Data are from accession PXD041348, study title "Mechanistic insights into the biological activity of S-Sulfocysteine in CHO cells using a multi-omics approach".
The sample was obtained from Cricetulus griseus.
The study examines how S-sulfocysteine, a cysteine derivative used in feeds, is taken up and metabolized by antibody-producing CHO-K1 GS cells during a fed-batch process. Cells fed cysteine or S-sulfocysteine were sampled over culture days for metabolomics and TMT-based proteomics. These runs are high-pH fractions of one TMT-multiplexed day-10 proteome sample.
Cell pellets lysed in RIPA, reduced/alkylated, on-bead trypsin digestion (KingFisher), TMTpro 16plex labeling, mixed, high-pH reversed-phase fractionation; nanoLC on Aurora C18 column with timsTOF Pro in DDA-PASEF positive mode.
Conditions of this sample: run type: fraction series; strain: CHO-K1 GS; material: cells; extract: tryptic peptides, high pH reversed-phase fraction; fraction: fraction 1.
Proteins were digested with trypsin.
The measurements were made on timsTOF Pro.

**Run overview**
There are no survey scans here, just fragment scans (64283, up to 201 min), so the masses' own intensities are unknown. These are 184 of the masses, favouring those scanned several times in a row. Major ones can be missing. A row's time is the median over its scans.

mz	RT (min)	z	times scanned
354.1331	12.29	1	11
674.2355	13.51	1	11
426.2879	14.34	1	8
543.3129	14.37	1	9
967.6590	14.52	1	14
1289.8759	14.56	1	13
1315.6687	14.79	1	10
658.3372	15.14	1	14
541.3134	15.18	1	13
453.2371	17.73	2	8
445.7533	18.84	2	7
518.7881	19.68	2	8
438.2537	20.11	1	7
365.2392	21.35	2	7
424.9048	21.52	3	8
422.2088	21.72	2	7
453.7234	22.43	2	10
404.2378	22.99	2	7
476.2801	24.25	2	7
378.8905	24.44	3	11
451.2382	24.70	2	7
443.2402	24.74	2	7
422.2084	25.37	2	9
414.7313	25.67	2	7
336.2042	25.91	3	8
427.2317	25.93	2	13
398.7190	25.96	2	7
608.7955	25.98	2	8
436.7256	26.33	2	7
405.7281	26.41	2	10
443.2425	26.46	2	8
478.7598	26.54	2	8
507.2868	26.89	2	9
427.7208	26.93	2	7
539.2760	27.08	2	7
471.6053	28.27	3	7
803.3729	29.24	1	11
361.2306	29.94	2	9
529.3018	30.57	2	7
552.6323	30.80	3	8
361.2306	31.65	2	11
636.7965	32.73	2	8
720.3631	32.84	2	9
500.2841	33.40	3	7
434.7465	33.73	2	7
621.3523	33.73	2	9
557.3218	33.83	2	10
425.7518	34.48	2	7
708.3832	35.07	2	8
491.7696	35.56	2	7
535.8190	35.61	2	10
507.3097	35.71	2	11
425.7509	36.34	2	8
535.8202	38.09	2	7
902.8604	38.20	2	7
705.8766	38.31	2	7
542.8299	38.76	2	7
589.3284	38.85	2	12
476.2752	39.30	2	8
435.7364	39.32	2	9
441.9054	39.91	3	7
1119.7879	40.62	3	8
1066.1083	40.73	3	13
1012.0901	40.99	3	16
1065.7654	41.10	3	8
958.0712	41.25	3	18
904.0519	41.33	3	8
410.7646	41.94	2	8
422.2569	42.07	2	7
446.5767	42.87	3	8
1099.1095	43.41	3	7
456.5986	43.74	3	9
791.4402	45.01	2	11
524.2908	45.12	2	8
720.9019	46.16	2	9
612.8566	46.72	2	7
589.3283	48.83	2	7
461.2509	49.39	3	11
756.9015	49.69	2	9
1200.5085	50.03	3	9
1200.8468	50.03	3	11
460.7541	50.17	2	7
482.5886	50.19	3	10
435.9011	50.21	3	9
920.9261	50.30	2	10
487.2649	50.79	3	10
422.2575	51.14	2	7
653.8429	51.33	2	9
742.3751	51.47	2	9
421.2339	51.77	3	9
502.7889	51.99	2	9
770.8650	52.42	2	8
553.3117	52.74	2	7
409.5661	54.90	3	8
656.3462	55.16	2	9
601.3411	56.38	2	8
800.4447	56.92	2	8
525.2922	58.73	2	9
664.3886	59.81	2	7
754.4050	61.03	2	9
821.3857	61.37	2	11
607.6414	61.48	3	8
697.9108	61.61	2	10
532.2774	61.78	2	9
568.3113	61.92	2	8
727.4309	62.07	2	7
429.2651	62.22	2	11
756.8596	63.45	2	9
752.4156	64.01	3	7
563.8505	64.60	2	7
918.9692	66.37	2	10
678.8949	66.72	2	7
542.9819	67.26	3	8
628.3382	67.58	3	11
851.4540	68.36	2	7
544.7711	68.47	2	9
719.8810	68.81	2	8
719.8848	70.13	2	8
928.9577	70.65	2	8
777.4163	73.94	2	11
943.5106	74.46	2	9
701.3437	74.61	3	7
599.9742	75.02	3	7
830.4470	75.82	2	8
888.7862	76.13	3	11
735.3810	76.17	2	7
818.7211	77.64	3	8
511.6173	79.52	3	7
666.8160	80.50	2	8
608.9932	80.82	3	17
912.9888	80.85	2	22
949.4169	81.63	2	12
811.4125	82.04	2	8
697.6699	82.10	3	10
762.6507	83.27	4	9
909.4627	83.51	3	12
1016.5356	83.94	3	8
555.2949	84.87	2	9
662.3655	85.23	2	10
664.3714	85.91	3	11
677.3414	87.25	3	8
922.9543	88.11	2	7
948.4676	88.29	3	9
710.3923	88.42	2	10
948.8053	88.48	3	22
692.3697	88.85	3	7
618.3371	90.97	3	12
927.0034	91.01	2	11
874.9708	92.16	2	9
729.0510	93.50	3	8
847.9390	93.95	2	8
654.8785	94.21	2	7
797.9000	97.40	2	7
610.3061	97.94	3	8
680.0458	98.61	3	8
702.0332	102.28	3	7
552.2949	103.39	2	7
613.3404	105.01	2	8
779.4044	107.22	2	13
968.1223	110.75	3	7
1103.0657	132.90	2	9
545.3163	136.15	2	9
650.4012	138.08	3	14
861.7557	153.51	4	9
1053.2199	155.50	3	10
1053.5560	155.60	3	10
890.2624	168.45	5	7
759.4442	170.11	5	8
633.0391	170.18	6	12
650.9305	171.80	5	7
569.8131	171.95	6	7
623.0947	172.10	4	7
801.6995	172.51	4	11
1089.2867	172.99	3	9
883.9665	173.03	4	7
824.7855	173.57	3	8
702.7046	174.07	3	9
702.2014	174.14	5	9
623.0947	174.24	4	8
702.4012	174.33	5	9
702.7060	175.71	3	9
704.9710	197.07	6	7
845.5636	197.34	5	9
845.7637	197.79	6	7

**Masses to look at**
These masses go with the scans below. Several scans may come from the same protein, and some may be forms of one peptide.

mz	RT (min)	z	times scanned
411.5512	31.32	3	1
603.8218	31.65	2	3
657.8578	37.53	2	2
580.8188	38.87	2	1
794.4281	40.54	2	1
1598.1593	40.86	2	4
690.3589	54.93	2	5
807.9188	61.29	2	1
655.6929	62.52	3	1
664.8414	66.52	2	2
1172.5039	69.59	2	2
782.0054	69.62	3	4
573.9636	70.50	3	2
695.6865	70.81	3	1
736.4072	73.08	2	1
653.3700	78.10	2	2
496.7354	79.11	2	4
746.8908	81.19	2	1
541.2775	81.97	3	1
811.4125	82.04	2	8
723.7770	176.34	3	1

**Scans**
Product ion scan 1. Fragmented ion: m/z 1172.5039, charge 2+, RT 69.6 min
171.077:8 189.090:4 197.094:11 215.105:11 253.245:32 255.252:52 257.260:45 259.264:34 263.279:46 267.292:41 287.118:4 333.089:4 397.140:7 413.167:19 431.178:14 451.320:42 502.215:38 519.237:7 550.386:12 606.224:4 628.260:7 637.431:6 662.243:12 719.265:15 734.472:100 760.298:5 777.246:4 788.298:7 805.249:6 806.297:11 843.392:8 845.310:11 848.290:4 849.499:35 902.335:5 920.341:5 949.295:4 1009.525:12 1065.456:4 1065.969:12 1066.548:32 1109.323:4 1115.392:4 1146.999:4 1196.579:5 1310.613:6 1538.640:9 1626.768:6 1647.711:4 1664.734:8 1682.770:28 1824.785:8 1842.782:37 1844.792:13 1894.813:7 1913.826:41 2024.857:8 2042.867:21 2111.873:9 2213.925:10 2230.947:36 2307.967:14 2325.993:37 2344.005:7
Match: (+42.01)-ATSEAC(+57.02)GSGGNDEGC(+57.02)DPSVK(+304.21) (99%)
Protein: Cytochrome b5 type B (LOC113836502, A0A8C2LQD7)
Assignments: 451.320 (y1), 550.386 (y2), 734.472 (y4), 849.499 (y5), 1009.525 (y6), 1066.548 (y7), 1310.613 (y9), 1682.770 (y14), 1842.782 (y15), 1913.826 (y16), 2042.867 (y17), 1065.456 (y18^2+), 2230.947 (y19), 215.105 (b2), 431.178 (b4), 502.215 (b5), 662.243 (b6), 719.265 (b7), 806.297 (b8), 920.341 (b10), 1664.734 (y14-18), 1824.785 (y15-18), 2024.857 (y17-18), 2111.873 (y18-18), 2213.925 (y19-17), 197.094 (b2-18), 413.167 (b4-18), 788.298 (b8-18), 845.310 (b9-18), 902.335 (b10-18), 2344.005 (prec)

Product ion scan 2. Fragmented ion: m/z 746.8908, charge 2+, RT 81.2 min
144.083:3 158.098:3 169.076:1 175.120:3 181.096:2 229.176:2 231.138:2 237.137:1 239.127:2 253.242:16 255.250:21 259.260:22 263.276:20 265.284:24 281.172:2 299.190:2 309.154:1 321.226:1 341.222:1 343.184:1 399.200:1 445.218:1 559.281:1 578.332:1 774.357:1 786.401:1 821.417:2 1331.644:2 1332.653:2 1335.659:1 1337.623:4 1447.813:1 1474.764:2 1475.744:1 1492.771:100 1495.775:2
Match: (+304.21)-LC(+57.02)ENLPTEGR (85%)
Protein: Serine/threonine-protein phosphatase 2A 65 kDa regulatory subunit A beta isoform isoform X3 (Ppp2r1b, A0A9J7FV46)
Assignments: 175.120 (y1), 559.281 (y5), 786.401 (y7), 578.332 (b2), 821.417 (b4), 1492.771 (prec)

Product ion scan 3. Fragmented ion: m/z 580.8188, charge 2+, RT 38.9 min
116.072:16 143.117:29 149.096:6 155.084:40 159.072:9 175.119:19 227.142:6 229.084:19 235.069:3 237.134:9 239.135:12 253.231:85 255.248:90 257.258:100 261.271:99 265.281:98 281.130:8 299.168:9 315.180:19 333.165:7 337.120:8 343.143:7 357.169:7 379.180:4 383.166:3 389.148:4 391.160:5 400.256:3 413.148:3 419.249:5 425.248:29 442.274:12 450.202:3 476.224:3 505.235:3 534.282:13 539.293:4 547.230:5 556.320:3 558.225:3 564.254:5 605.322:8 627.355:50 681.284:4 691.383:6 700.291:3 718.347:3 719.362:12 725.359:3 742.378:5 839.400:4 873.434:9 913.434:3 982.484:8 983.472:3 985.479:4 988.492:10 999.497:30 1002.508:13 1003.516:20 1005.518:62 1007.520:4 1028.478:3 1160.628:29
Match: (+304.21)-NDANPGIR (99%)
Protein: Serine/threonine-protein phosphatase 6 regulatory ankyrin repeat subunit A (Ankrd28, A0A8C2LQR9)
Assignments: 175.119 (y1), 442.274 (y4), 556.320 (y5), 627.355 (y6), 742.378 (y7), 419.249 (b1), 534.282 (b2), 605.322 (b3), 719.362 (b4), 873.434 (b6), 425.248 (y4-17), 539.293 (y5-17), 725.359 (y7-17), 1160.628 (prec)

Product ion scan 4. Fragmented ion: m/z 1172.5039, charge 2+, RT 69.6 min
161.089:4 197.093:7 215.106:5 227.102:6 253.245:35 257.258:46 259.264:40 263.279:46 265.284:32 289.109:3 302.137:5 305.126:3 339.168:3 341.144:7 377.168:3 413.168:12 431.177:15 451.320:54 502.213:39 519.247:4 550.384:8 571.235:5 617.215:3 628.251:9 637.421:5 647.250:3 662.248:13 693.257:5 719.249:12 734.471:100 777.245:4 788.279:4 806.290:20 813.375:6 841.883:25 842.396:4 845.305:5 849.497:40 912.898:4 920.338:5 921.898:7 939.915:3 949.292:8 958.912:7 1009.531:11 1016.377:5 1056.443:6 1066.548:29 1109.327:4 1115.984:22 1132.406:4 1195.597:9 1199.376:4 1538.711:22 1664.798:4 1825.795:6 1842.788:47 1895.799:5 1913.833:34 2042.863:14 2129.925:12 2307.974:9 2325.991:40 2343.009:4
Same precursor as scan 1 and at about the same time. Shared peaks include that scan's y2, y4, y5, y6, y7, y15, y16 and y17.
Match: (+42.01)-ATSEAC(+57.02)GSGGNDEGC(+57.02)DPSVK(+304.21) (99%)
Protein: Cytochrome b5 type B (LOC113836502, A0A8C2LQD7)
Assignments: 451.320 (y1), 550.384 (y2), 637.421 (y3), 734.471 (y4), 849.497 (y5), 1009.531 (y6), 1066.548 (y7), 1195.597 (y8), 1538.711 (y12), 813.375 (y13^2+), 841.883 (y14^2+), 1842.788 (y15), 921.898 (y15^2+), 1913.833 (y16), 2042.863 (y17), 2129.925 (y18), 1115.984 (y19^2+), 215.106 (b2), 302.137 (b3), 431.177 (b4), 502.213 (b5), 662.248 (b6), 806.290 (b8), 920.338 (b10), 912.898 (y15-18^2+), 1895.799 (y16-18), 1056.443 (y18-18^2+), 197.093 (b2-18), 413.168 (b4-18), 788.279 (b8-18), 845.305 (b9-18), 1016.377 (b11-18)

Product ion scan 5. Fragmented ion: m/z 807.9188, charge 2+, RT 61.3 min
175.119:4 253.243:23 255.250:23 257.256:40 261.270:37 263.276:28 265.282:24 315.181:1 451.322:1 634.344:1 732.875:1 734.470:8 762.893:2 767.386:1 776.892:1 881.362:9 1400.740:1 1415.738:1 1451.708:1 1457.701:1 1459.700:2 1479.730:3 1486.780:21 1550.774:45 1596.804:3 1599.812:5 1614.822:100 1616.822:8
Match: (+304.21)-DEGC(+57.02)DPSVK(+304.21) (30%)
Protein: Cytochrome b5 type B (LOC113836502, A0A8C2LQD7), if the peptide is right
Assignments: 451.322 (y1), 734.470 (y4), 881.362 (b5), 1614.822 (prec)

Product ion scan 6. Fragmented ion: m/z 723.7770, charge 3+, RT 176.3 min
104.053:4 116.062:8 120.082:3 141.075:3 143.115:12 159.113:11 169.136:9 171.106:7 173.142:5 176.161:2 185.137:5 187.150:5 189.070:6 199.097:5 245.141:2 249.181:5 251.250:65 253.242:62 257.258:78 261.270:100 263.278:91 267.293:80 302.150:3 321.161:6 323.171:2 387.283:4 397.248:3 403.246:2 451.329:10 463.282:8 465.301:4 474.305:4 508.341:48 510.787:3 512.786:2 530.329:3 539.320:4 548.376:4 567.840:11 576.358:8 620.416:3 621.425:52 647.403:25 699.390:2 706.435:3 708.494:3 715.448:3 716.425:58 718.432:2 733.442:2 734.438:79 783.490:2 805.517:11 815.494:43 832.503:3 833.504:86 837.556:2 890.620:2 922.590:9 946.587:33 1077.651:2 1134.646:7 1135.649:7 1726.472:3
Match: (+304.21)-SALASVIMGLSTILGK(+304.21) (99%)
Protein: Serine/threonine-protein phosphatase 2A 65 kDa regulatory subunit A beta isoform isoform X3 (Ppp2r1b, A0A9J7FV46)
Assignments: 508.341 (y2), 621.425 (y3), 922.590 (y6), 463.282 (b2), 647.403 (b4), 734.438 (b5), 833.504 (b6), 946.587 (b7), 1134.646 (b9), 716.425 (b5-18), 815.494 (b6-18), 548.376 (a3), 189.070 (MG internal), 104.053 (M immonium), 1135.649 (b9 iso1)

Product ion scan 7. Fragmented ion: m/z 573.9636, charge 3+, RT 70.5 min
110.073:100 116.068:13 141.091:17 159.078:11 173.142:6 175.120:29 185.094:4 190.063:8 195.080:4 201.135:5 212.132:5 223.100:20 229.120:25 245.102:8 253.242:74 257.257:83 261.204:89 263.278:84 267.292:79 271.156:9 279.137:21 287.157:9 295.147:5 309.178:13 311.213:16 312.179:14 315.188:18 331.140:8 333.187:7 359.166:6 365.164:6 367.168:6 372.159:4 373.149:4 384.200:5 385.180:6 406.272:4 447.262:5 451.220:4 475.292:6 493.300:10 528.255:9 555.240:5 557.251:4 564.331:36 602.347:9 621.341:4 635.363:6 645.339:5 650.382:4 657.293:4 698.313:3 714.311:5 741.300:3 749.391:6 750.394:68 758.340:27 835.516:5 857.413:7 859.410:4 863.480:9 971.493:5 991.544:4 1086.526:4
Match: (+304.21)-TSAADLVTETDHR (99%)
Protein: Inositol-1-monophosphatase (Impa2, A0A8C2MIN8)
Assignments: 175.120 (y1), 312.179 (y2), 528.255 (y4), 657.293 (y5), 758.340 (y6), 857.413 (y7), 493.300 (b2), 564.331 (b3), 635.363 (b4), 750.394 (b5), 863.480 (b6), 295.147 (y2-17), 475.292 (b2-18), 110.073 (H immonium)

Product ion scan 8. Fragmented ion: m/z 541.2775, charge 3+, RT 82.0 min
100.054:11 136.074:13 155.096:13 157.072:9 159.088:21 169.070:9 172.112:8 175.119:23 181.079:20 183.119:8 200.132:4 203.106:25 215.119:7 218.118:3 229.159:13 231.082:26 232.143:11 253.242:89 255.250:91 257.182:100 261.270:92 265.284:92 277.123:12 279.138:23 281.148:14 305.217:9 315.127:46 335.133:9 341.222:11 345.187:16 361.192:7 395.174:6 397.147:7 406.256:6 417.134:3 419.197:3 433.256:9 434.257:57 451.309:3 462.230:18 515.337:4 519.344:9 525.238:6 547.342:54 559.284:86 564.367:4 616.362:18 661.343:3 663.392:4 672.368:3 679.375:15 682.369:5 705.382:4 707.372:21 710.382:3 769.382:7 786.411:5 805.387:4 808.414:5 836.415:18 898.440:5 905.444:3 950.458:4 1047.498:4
Against scan 2, the neutral mass is about 129.04 Da heavier. Shared peaks include that scan's y1, y5 and y7. Shifted by that mass: that scan's b2 to 707.372 (b3 here), b4 to 950.458 (b5 here).
Match: (+304.21)-ELC(+57.02)ENLPTEGR (99%)
Protein: Serine/threonine-protein phosphatase 2A 65 kDa regulatory subunit A beta isoform isoform X3 (Ppp2r1b, A0A9J7FV46)
Assignments: 175.119 (y1), 232.143 (y2), 462.230 (y4), 559.284 (y5), 672.368 (y6), 786.411 (y7), 434.257 (b1), 547.342 (b2), 707.372 (b3), 836.415 (b4), 950.458 (b5), 769.382 (y7-17), 519.344 (a2), 679.375 (a3), 305.217 (whole tag)

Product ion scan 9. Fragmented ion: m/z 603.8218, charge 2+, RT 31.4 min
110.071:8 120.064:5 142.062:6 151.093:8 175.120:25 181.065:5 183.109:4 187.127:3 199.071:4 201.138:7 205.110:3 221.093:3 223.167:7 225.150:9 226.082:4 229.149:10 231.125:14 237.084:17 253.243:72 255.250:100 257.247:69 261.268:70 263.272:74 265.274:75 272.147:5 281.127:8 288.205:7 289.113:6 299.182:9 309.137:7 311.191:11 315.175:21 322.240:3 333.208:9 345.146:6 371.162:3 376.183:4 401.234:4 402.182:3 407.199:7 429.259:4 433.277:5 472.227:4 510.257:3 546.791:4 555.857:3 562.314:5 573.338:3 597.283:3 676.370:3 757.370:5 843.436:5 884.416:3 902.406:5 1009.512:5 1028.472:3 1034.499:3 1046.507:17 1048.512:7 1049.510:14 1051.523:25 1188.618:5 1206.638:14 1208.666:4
Match: (+304.21)-QENQDLR (35%)
Protein: Nucleolar and spindle-associated protein 1 (Nusap1, G3H104), if the peptide is right
Assignments: 175.120 (y1), 288.205 (y2), 433.277 (b1), 562.314 (b2), 676.370 (b3)

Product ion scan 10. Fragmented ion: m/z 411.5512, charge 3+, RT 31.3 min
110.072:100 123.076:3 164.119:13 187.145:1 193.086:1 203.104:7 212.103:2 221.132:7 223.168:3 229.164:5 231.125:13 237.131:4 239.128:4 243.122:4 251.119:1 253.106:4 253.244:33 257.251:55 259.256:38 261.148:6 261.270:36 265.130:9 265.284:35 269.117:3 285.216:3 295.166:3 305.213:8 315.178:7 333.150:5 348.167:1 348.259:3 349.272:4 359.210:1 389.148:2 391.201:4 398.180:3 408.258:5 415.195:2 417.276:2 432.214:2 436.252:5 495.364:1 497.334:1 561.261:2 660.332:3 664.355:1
Match: (+304.21)-MHVEQER (95%)
Protein: Scaffold attachment factor B1 isoform X2 (Safb, A0A9J7FZ43)
Assignments: 432.214 (y3), 561.261 (y4), 660.332 (y5), 436.252 (b1), 415.195 (y3-17), 408.258 (a1), 110.072 (H immonium), 305.213 (whole tag)

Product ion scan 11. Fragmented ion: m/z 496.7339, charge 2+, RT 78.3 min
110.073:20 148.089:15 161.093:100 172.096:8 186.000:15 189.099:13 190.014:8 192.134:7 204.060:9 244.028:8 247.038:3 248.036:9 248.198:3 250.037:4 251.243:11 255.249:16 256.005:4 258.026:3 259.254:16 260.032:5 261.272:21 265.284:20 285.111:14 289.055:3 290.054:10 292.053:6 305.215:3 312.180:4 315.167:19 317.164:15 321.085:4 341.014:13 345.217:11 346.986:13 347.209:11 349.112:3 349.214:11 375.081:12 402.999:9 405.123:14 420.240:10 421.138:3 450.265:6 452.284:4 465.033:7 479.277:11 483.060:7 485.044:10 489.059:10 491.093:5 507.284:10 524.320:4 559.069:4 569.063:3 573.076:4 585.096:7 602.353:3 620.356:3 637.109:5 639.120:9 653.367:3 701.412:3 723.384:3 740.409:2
Match: no reliable match

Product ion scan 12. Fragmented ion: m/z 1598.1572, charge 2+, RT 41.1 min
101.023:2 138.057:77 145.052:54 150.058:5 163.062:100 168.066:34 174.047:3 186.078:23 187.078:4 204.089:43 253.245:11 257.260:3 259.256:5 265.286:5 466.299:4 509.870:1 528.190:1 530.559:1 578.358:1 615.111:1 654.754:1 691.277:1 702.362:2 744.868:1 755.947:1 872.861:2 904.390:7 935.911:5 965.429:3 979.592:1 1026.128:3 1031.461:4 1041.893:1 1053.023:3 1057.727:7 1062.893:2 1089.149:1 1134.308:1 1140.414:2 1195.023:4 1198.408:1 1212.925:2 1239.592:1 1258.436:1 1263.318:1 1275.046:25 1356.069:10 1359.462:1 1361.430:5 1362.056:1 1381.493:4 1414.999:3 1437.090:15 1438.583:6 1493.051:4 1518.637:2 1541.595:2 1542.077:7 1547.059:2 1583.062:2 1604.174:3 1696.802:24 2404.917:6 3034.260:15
Match: no reliable match

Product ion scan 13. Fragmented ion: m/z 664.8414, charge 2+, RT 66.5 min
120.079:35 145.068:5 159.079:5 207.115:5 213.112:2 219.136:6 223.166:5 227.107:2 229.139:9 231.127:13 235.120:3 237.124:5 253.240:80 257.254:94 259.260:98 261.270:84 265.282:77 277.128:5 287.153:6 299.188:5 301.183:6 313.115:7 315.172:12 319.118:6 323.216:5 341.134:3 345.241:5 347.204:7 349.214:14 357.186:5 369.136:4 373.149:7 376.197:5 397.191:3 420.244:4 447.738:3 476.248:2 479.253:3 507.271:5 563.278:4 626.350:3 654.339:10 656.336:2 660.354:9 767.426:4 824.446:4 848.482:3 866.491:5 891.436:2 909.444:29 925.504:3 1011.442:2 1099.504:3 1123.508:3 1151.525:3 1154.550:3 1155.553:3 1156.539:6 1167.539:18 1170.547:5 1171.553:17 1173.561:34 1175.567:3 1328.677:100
Match: (+304.21)-DSFIGENSR (90%)
Protein: Kinesin-like protein (Kif2a, A0A8C2LI09)
Assignments: 376.197 (y3), 909.444 (y8), 420.244 (b1), 507.271 (b2), 654.339 (b3), 767.426 (b4), 824.446 (b5), 1154.550 (b8), 891.436 (y8-18), 626.350 (a3), 656.336 (prec-17^2+), 1328.677 (prec), 120.079 (F immonium), 1155.553 (b8 iso1)

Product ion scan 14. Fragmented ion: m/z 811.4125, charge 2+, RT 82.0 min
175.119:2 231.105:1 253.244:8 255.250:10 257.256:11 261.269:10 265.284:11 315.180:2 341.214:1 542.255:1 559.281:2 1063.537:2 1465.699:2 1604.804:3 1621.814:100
Match: (+304.21)-ELC(+57.02)ENLPTEGR (60%)
Protein: Serine/threonine-protein phosphatase 2A 65 kDa regulatory subunit A beta isoform isoform X3 (Ppp2r1b, A0A9J7FV46), if the peptide is right
Assignments: 175.119 (y1), 559.281 (y5), 1063.537 (b6), 542.255 (y5-17), 1621.814 (prec)

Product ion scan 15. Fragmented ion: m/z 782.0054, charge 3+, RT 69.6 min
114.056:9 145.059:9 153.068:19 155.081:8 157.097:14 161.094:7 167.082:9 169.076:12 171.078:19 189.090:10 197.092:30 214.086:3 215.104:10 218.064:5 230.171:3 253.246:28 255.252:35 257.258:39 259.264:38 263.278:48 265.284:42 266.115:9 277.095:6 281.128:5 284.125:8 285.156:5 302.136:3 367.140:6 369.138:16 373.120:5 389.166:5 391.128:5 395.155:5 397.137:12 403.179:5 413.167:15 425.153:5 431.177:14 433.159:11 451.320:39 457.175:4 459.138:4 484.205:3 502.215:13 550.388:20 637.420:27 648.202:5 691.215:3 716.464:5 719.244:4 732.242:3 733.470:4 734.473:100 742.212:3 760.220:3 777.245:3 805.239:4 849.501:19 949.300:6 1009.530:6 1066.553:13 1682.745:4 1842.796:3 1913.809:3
Same neutral mass as scan 1, in a different charge state and at about the same time. The peaks in common include that scan's b5, y1, y2, y4, y5, y6, y7 and y15.
Match: (+42.01)-ATSEAC(+57.02)GSGGNDEGC(+57.02)DPSVK(+304.21) (99%)
Protein: Cytochrome b5 type B (LOC113836502, A0A8C2LQD7)
Assignments: 451.320 (y1), 550.388 (y2), 637.420 (y3), 734.473 (y4), 849.501 (y5), 1009.530 (y6), 1066.553 (y7), 1842.796 (y15), 114.056 (b1), 215.104 (b2), 302.136 (b3), 431.177 (b4), 502.215 (b5), 716.464 (y4-18), 197.092 (b2-18), 284.125 (b3-18), 413.167 (b4-18), 484.205 (b5-18), 403.179 (a4), 145.059 (GS internal), 373.120 (C(+57.02)DP internal), 389.166 (TSEA internal)

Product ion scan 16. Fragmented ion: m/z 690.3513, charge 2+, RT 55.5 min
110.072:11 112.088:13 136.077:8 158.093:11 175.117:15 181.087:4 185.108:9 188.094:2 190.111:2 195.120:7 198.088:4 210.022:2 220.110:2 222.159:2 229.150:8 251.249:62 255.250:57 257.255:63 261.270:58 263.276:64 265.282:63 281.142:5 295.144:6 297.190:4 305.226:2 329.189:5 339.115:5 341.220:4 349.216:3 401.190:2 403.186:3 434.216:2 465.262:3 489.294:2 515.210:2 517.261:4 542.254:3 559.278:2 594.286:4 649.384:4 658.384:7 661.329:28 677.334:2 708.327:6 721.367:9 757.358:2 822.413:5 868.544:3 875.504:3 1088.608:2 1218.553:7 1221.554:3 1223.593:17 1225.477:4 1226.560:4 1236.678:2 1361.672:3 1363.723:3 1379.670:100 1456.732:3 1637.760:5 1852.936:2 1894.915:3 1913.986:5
Match: (+304.21)-C(+57.02)ENLPTEGR (35%)
Protein: Serine/threonine-protein phosphatase 2A 65 kDa regulatory subunit A beta isoform isoform X3 (Ppp2r1b, A0A9J7FV46), if the peptide is right
Assignments: 175.117 (y1), 559.278 (y5), 594.286 (b2), 708.327 (b3), 158.093 (y1-17), 542.254 (y5-17), 112.088 (R-17 immonium)

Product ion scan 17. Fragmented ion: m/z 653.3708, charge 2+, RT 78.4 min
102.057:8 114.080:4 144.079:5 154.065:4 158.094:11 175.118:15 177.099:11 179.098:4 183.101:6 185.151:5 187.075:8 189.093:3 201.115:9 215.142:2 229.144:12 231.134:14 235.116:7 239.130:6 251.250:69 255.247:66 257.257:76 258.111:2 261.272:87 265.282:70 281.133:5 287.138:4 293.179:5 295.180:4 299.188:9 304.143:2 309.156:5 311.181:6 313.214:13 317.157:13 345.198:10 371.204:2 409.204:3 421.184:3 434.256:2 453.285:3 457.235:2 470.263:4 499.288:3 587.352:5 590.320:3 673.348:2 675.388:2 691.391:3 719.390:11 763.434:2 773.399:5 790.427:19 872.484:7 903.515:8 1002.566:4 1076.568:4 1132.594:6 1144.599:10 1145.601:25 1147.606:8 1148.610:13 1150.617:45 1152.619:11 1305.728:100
Match: (+304.21)-EVGEALVER (90%)
Protein: Coiled-coil domain containing 127 (Ccdc127, G3IFX2)
Assignments: 175.118 (y1), 587.352 (y5), 872.484 (y8), 434.256 (b1), 719.390 (b4), 790.427 (b5), 903.515 (b6), 158.094 (y1-17), 287.138 (y2-17), 499.288 (y4-17), 691.391 (a4), 1305.728 (prec)

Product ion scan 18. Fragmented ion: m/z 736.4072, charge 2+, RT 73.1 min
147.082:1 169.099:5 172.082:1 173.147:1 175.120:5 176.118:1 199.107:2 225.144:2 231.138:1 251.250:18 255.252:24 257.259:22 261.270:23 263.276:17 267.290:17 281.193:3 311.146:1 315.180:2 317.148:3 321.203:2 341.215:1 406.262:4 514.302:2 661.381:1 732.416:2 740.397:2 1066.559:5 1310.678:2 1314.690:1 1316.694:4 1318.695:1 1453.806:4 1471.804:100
Match: (+304.21)-TPASAPELPER (90%)
Protein: EEF1AKMT4-ECE2 readthrough transcript protein (LOC100771038, A0A9J7JP02)
Assignments: 175.120 (y1), 514.302 (y4), 740.397 (y6), 1066.559 (y10), 406.262 (b1), 661.381 (b4), 732.416 (b5)

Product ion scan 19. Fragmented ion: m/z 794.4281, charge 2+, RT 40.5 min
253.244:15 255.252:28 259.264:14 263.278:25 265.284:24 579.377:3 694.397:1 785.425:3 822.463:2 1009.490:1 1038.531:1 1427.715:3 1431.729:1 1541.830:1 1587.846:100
Match: (+304.21)-SSASEGADQK(+304.21) (90%)
Protein: Scaffold attachment factor B1 isoform X2 (Safb, A0A9J7FZ43)
Assignments: 579.377 (y2), 694.397 (y3), 822.463 (y5), 1038.531 (y7), 1009.490 (b8), 785.425 (prec-18^2+), 1587.846 (prec)

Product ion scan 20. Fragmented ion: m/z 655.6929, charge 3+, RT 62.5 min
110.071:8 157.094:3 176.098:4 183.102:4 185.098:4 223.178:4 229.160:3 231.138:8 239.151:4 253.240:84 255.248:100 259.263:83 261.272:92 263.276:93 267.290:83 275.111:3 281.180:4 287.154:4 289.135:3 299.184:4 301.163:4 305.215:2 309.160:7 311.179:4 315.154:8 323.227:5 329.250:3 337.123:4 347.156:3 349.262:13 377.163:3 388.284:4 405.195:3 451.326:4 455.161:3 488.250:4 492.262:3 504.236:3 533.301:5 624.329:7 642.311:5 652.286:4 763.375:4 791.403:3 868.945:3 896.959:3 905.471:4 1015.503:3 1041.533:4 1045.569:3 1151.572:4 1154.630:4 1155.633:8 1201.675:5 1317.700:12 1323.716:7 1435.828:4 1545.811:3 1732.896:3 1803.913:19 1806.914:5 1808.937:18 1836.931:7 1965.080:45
Match: (+304.21)-DLDDQK(+304.21)PGPSER (90%)
Protein: Scaffold attachment factor B1 isoform X2 (Safb, A0A9J7FZ43)
Assignments: 488.250 (y4), 642.311 (y6), 1317.700 (y9), 1545.811 (y11), 763.375 (b4), 1323.716 (b6), 305.215 (whole tag)

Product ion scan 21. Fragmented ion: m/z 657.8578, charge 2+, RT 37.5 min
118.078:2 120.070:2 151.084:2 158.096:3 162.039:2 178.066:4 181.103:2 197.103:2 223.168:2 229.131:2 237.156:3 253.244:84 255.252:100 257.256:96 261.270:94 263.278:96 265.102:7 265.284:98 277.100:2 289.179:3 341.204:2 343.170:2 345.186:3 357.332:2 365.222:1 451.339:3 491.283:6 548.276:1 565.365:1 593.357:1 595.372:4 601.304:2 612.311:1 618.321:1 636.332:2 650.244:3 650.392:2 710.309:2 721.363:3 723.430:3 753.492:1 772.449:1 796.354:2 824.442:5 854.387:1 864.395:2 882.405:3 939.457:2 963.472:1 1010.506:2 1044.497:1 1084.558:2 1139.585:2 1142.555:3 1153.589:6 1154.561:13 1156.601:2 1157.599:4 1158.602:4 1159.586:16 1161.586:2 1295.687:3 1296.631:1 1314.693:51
Match: (+304.21)-ADGGDGSK(+304.21) (90%)
Protein: Coiled-coil domain containing 127 (Ccdc127, G3IFX2)
Assignments: 595.372 (y3), 824.442 (y6), 939.457 (y7), 491.283 (b2), 864.395 (b7)

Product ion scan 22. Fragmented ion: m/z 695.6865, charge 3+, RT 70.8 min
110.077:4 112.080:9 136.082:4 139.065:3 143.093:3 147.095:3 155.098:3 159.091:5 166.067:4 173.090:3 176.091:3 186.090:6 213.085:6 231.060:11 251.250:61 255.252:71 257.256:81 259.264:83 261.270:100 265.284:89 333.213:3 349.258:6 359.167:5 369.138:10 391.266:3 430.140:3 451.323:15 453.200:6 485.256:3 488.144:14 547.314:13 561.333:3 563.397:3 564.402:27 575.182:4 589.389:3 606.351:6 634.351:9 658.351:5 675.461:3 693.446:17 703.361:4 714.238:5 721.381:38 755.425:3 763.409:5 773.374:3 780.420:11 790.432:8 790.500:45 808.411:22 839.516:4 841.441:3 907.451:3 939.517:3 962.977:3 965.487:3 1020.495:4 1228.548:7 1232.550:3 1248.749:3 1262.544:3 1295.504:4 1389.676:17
Match: (+304.21)-NQSSSPDC(+57.02)DPELK(+304.21) (99%)
Protein: tRNA dimethylallyltransferase (Trit1, A0A8C2LEN6)
Assignments: 451.323 (y1), 564.402 (y2), 693.446 (y3), 790.500 (y4), 547.314 (b2), 634.351 (b3), 721.381 (b4), 808.411 (b5), 1020.495 (b7), 703.361 (b4-18), 391.266 (a1), 606.351 (a3), 780.420 (a5), 488.144 (PDC(+57.02)D internal), 714.238 (PDC(+57.02)DPE internal)

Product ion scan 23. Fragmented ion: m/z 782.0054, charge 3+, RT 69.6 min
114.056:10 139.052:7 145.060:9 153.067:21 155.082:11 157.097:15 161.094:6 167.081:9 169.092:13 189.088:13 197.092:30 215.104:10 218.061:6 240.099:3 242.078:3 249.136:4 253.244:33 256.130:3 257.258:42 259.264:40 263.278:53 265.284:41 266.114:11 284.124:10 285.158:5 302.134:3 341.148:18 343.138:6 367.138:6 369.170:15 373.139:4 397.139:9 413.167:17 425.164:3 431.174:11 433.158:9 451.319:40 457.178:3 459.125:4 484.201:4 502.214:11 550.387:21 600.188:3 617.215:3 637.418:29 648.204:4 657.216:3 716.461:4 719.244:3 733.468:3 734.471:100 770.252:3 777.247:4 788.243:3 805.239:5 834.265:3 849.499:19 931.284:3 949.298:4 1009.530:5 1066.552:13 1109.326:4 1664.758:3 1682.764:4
Same precursor as scan 15 and at about the same time. Recurring here: scan 15's b5, y1, y2, y3, y4, y5, y6 and y7.
Match: (+42.01)-ATSEAC(+57.02)GSGGNDEGC(+57.02)DPSVK(+304.21) (99%)
Protein: Cytochrome b5 type B (LOC113836502, A0A8C2LQD7)
Assignments: 451.319 (y1), 550.387 (y2), 637.418 (y3), 734.471 (y4), 849.499 (y5), 1009.530 (y6), 1066.552 (y7), 1682.764 (y14), 114.056 (b1), 215.104 (b2), 302.134 (b3), 431.174 (b4), 502.214 (b5), 716.461 (y4-18), 1664.758 (y14-18), 197.092 (b2-18), 284.124 (b3-18), 413.167 (b4-18), 484.201 (b5-18), 145.060 (GS internal), 189.088 (TS internal), 218.061 (C(+57.02)G internal)

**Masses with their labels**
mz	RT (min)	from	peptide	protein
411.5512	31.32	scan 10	(+304.21)-MHVEQER	Safb
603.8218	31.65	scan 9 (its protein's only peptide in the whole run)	(+304.21)-QENQDLR (only a guess)	Nusap1, if the peptide is right (rests on one peptide)
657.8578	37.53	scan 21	(+304.21)-ADGGDGSK(+304.21)	Ccdc127
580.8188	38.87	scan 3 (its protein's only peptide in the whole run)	(+304.21)-NDANPGIR	Ankrd28 (rests on one peptide)
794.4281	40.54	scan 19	(+304.21)-SSASEGADQK(+304.21)	Safb
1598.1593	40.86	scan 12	unknown	-
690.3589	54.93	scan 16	(+304.21)-C(+57.02)ENLPTEGR (only a guess)	Ppp2r1b, if the peptide is right
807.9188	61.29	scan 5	(+304.21)-DEGC(+57.02)DPSVK(+304.21) (only a guess)	Cytochrome b5 type B (A0A8C2LQD7), if the peptide is right
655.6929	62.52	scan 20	(+304.21)-DLDDQK(+304.21)PGPSER	Safb
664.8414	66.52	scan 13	(+304.21)-DSFIGENSR	Kif2a
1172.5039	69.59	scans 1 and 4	(+42.01)-ATSEAC(+57.02)GSGGNDEGC(+57.02)DPSVK(+304.21)	Cytochrome b5 type B (A0A8C2LQD7)
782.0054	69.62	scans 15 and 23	(+42.01)-ATSEAC(+57.02)GSGGNDEGC(+57.02)DPSVK(+304.21)	Cytochrome b5 type B (A0A8C2LQD7)
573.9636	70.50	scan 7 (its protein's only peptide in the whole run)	(+304.21)-TSAADLVTETDHR	Impa2 (rests on one peptide)
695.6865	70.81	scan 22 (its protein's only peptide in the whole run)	(+304.21)-NQSSSPDC(+57.02)DPELK(+304.21)	Trit1 (rests on one peptide)
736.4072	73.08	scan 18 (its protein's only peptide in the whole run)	(+304.21)-TPASAPELPER	EEF1AKMT4-ECE2 readthrough transcript protein (A0A9J7JP02) (rests on one peptide)
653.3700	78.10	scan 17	(+304.21)-EVGEALVER	Ccdc127
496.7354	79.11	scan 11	unknown	-
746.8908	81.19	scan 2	(+304.21)-LC(+57.02)ENLPTEGR	Ppp2r1b
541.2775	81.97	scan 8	(+304.21)-ELC(+57.02)ENLPTEGR	Ppp2r1b
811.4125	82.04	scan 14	(+304.21)-ELC(+57.02)ENLPTEGR (uncertain)	Ppp2r1b, if the peptide is right
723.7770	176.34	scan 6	(+304.21)-SALASVIMGLSTILGK(+304.21)	Ppp2r1b

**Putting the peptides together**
- Scans 2, 6 and 8: 3 peptides of Serine/threonine-protein phosphatase 2A 65 kDa regulatory subunit A beta isoform isoform X3 (Ppp2r1b, A0A9J7FV46). These scans cover residues 320-330 and 355-370 of its 658 residues. Scans 14 and 16 may belong here too.
- Scans 10, 19 and 20: 3 peptides of Scaffold attachment factor B1 isoform X2 (Safb, A0A9J7FZ43). These scans cover residues 393-402, 559-570 and 694-700 of its 938 residues.
- Scans 17 and 21: 2 peptides of Coiled-coil domain containing 127 (Ccdc127, G3IFX2). These scans cover residues 18-25 and 161-169 of its 260 residues.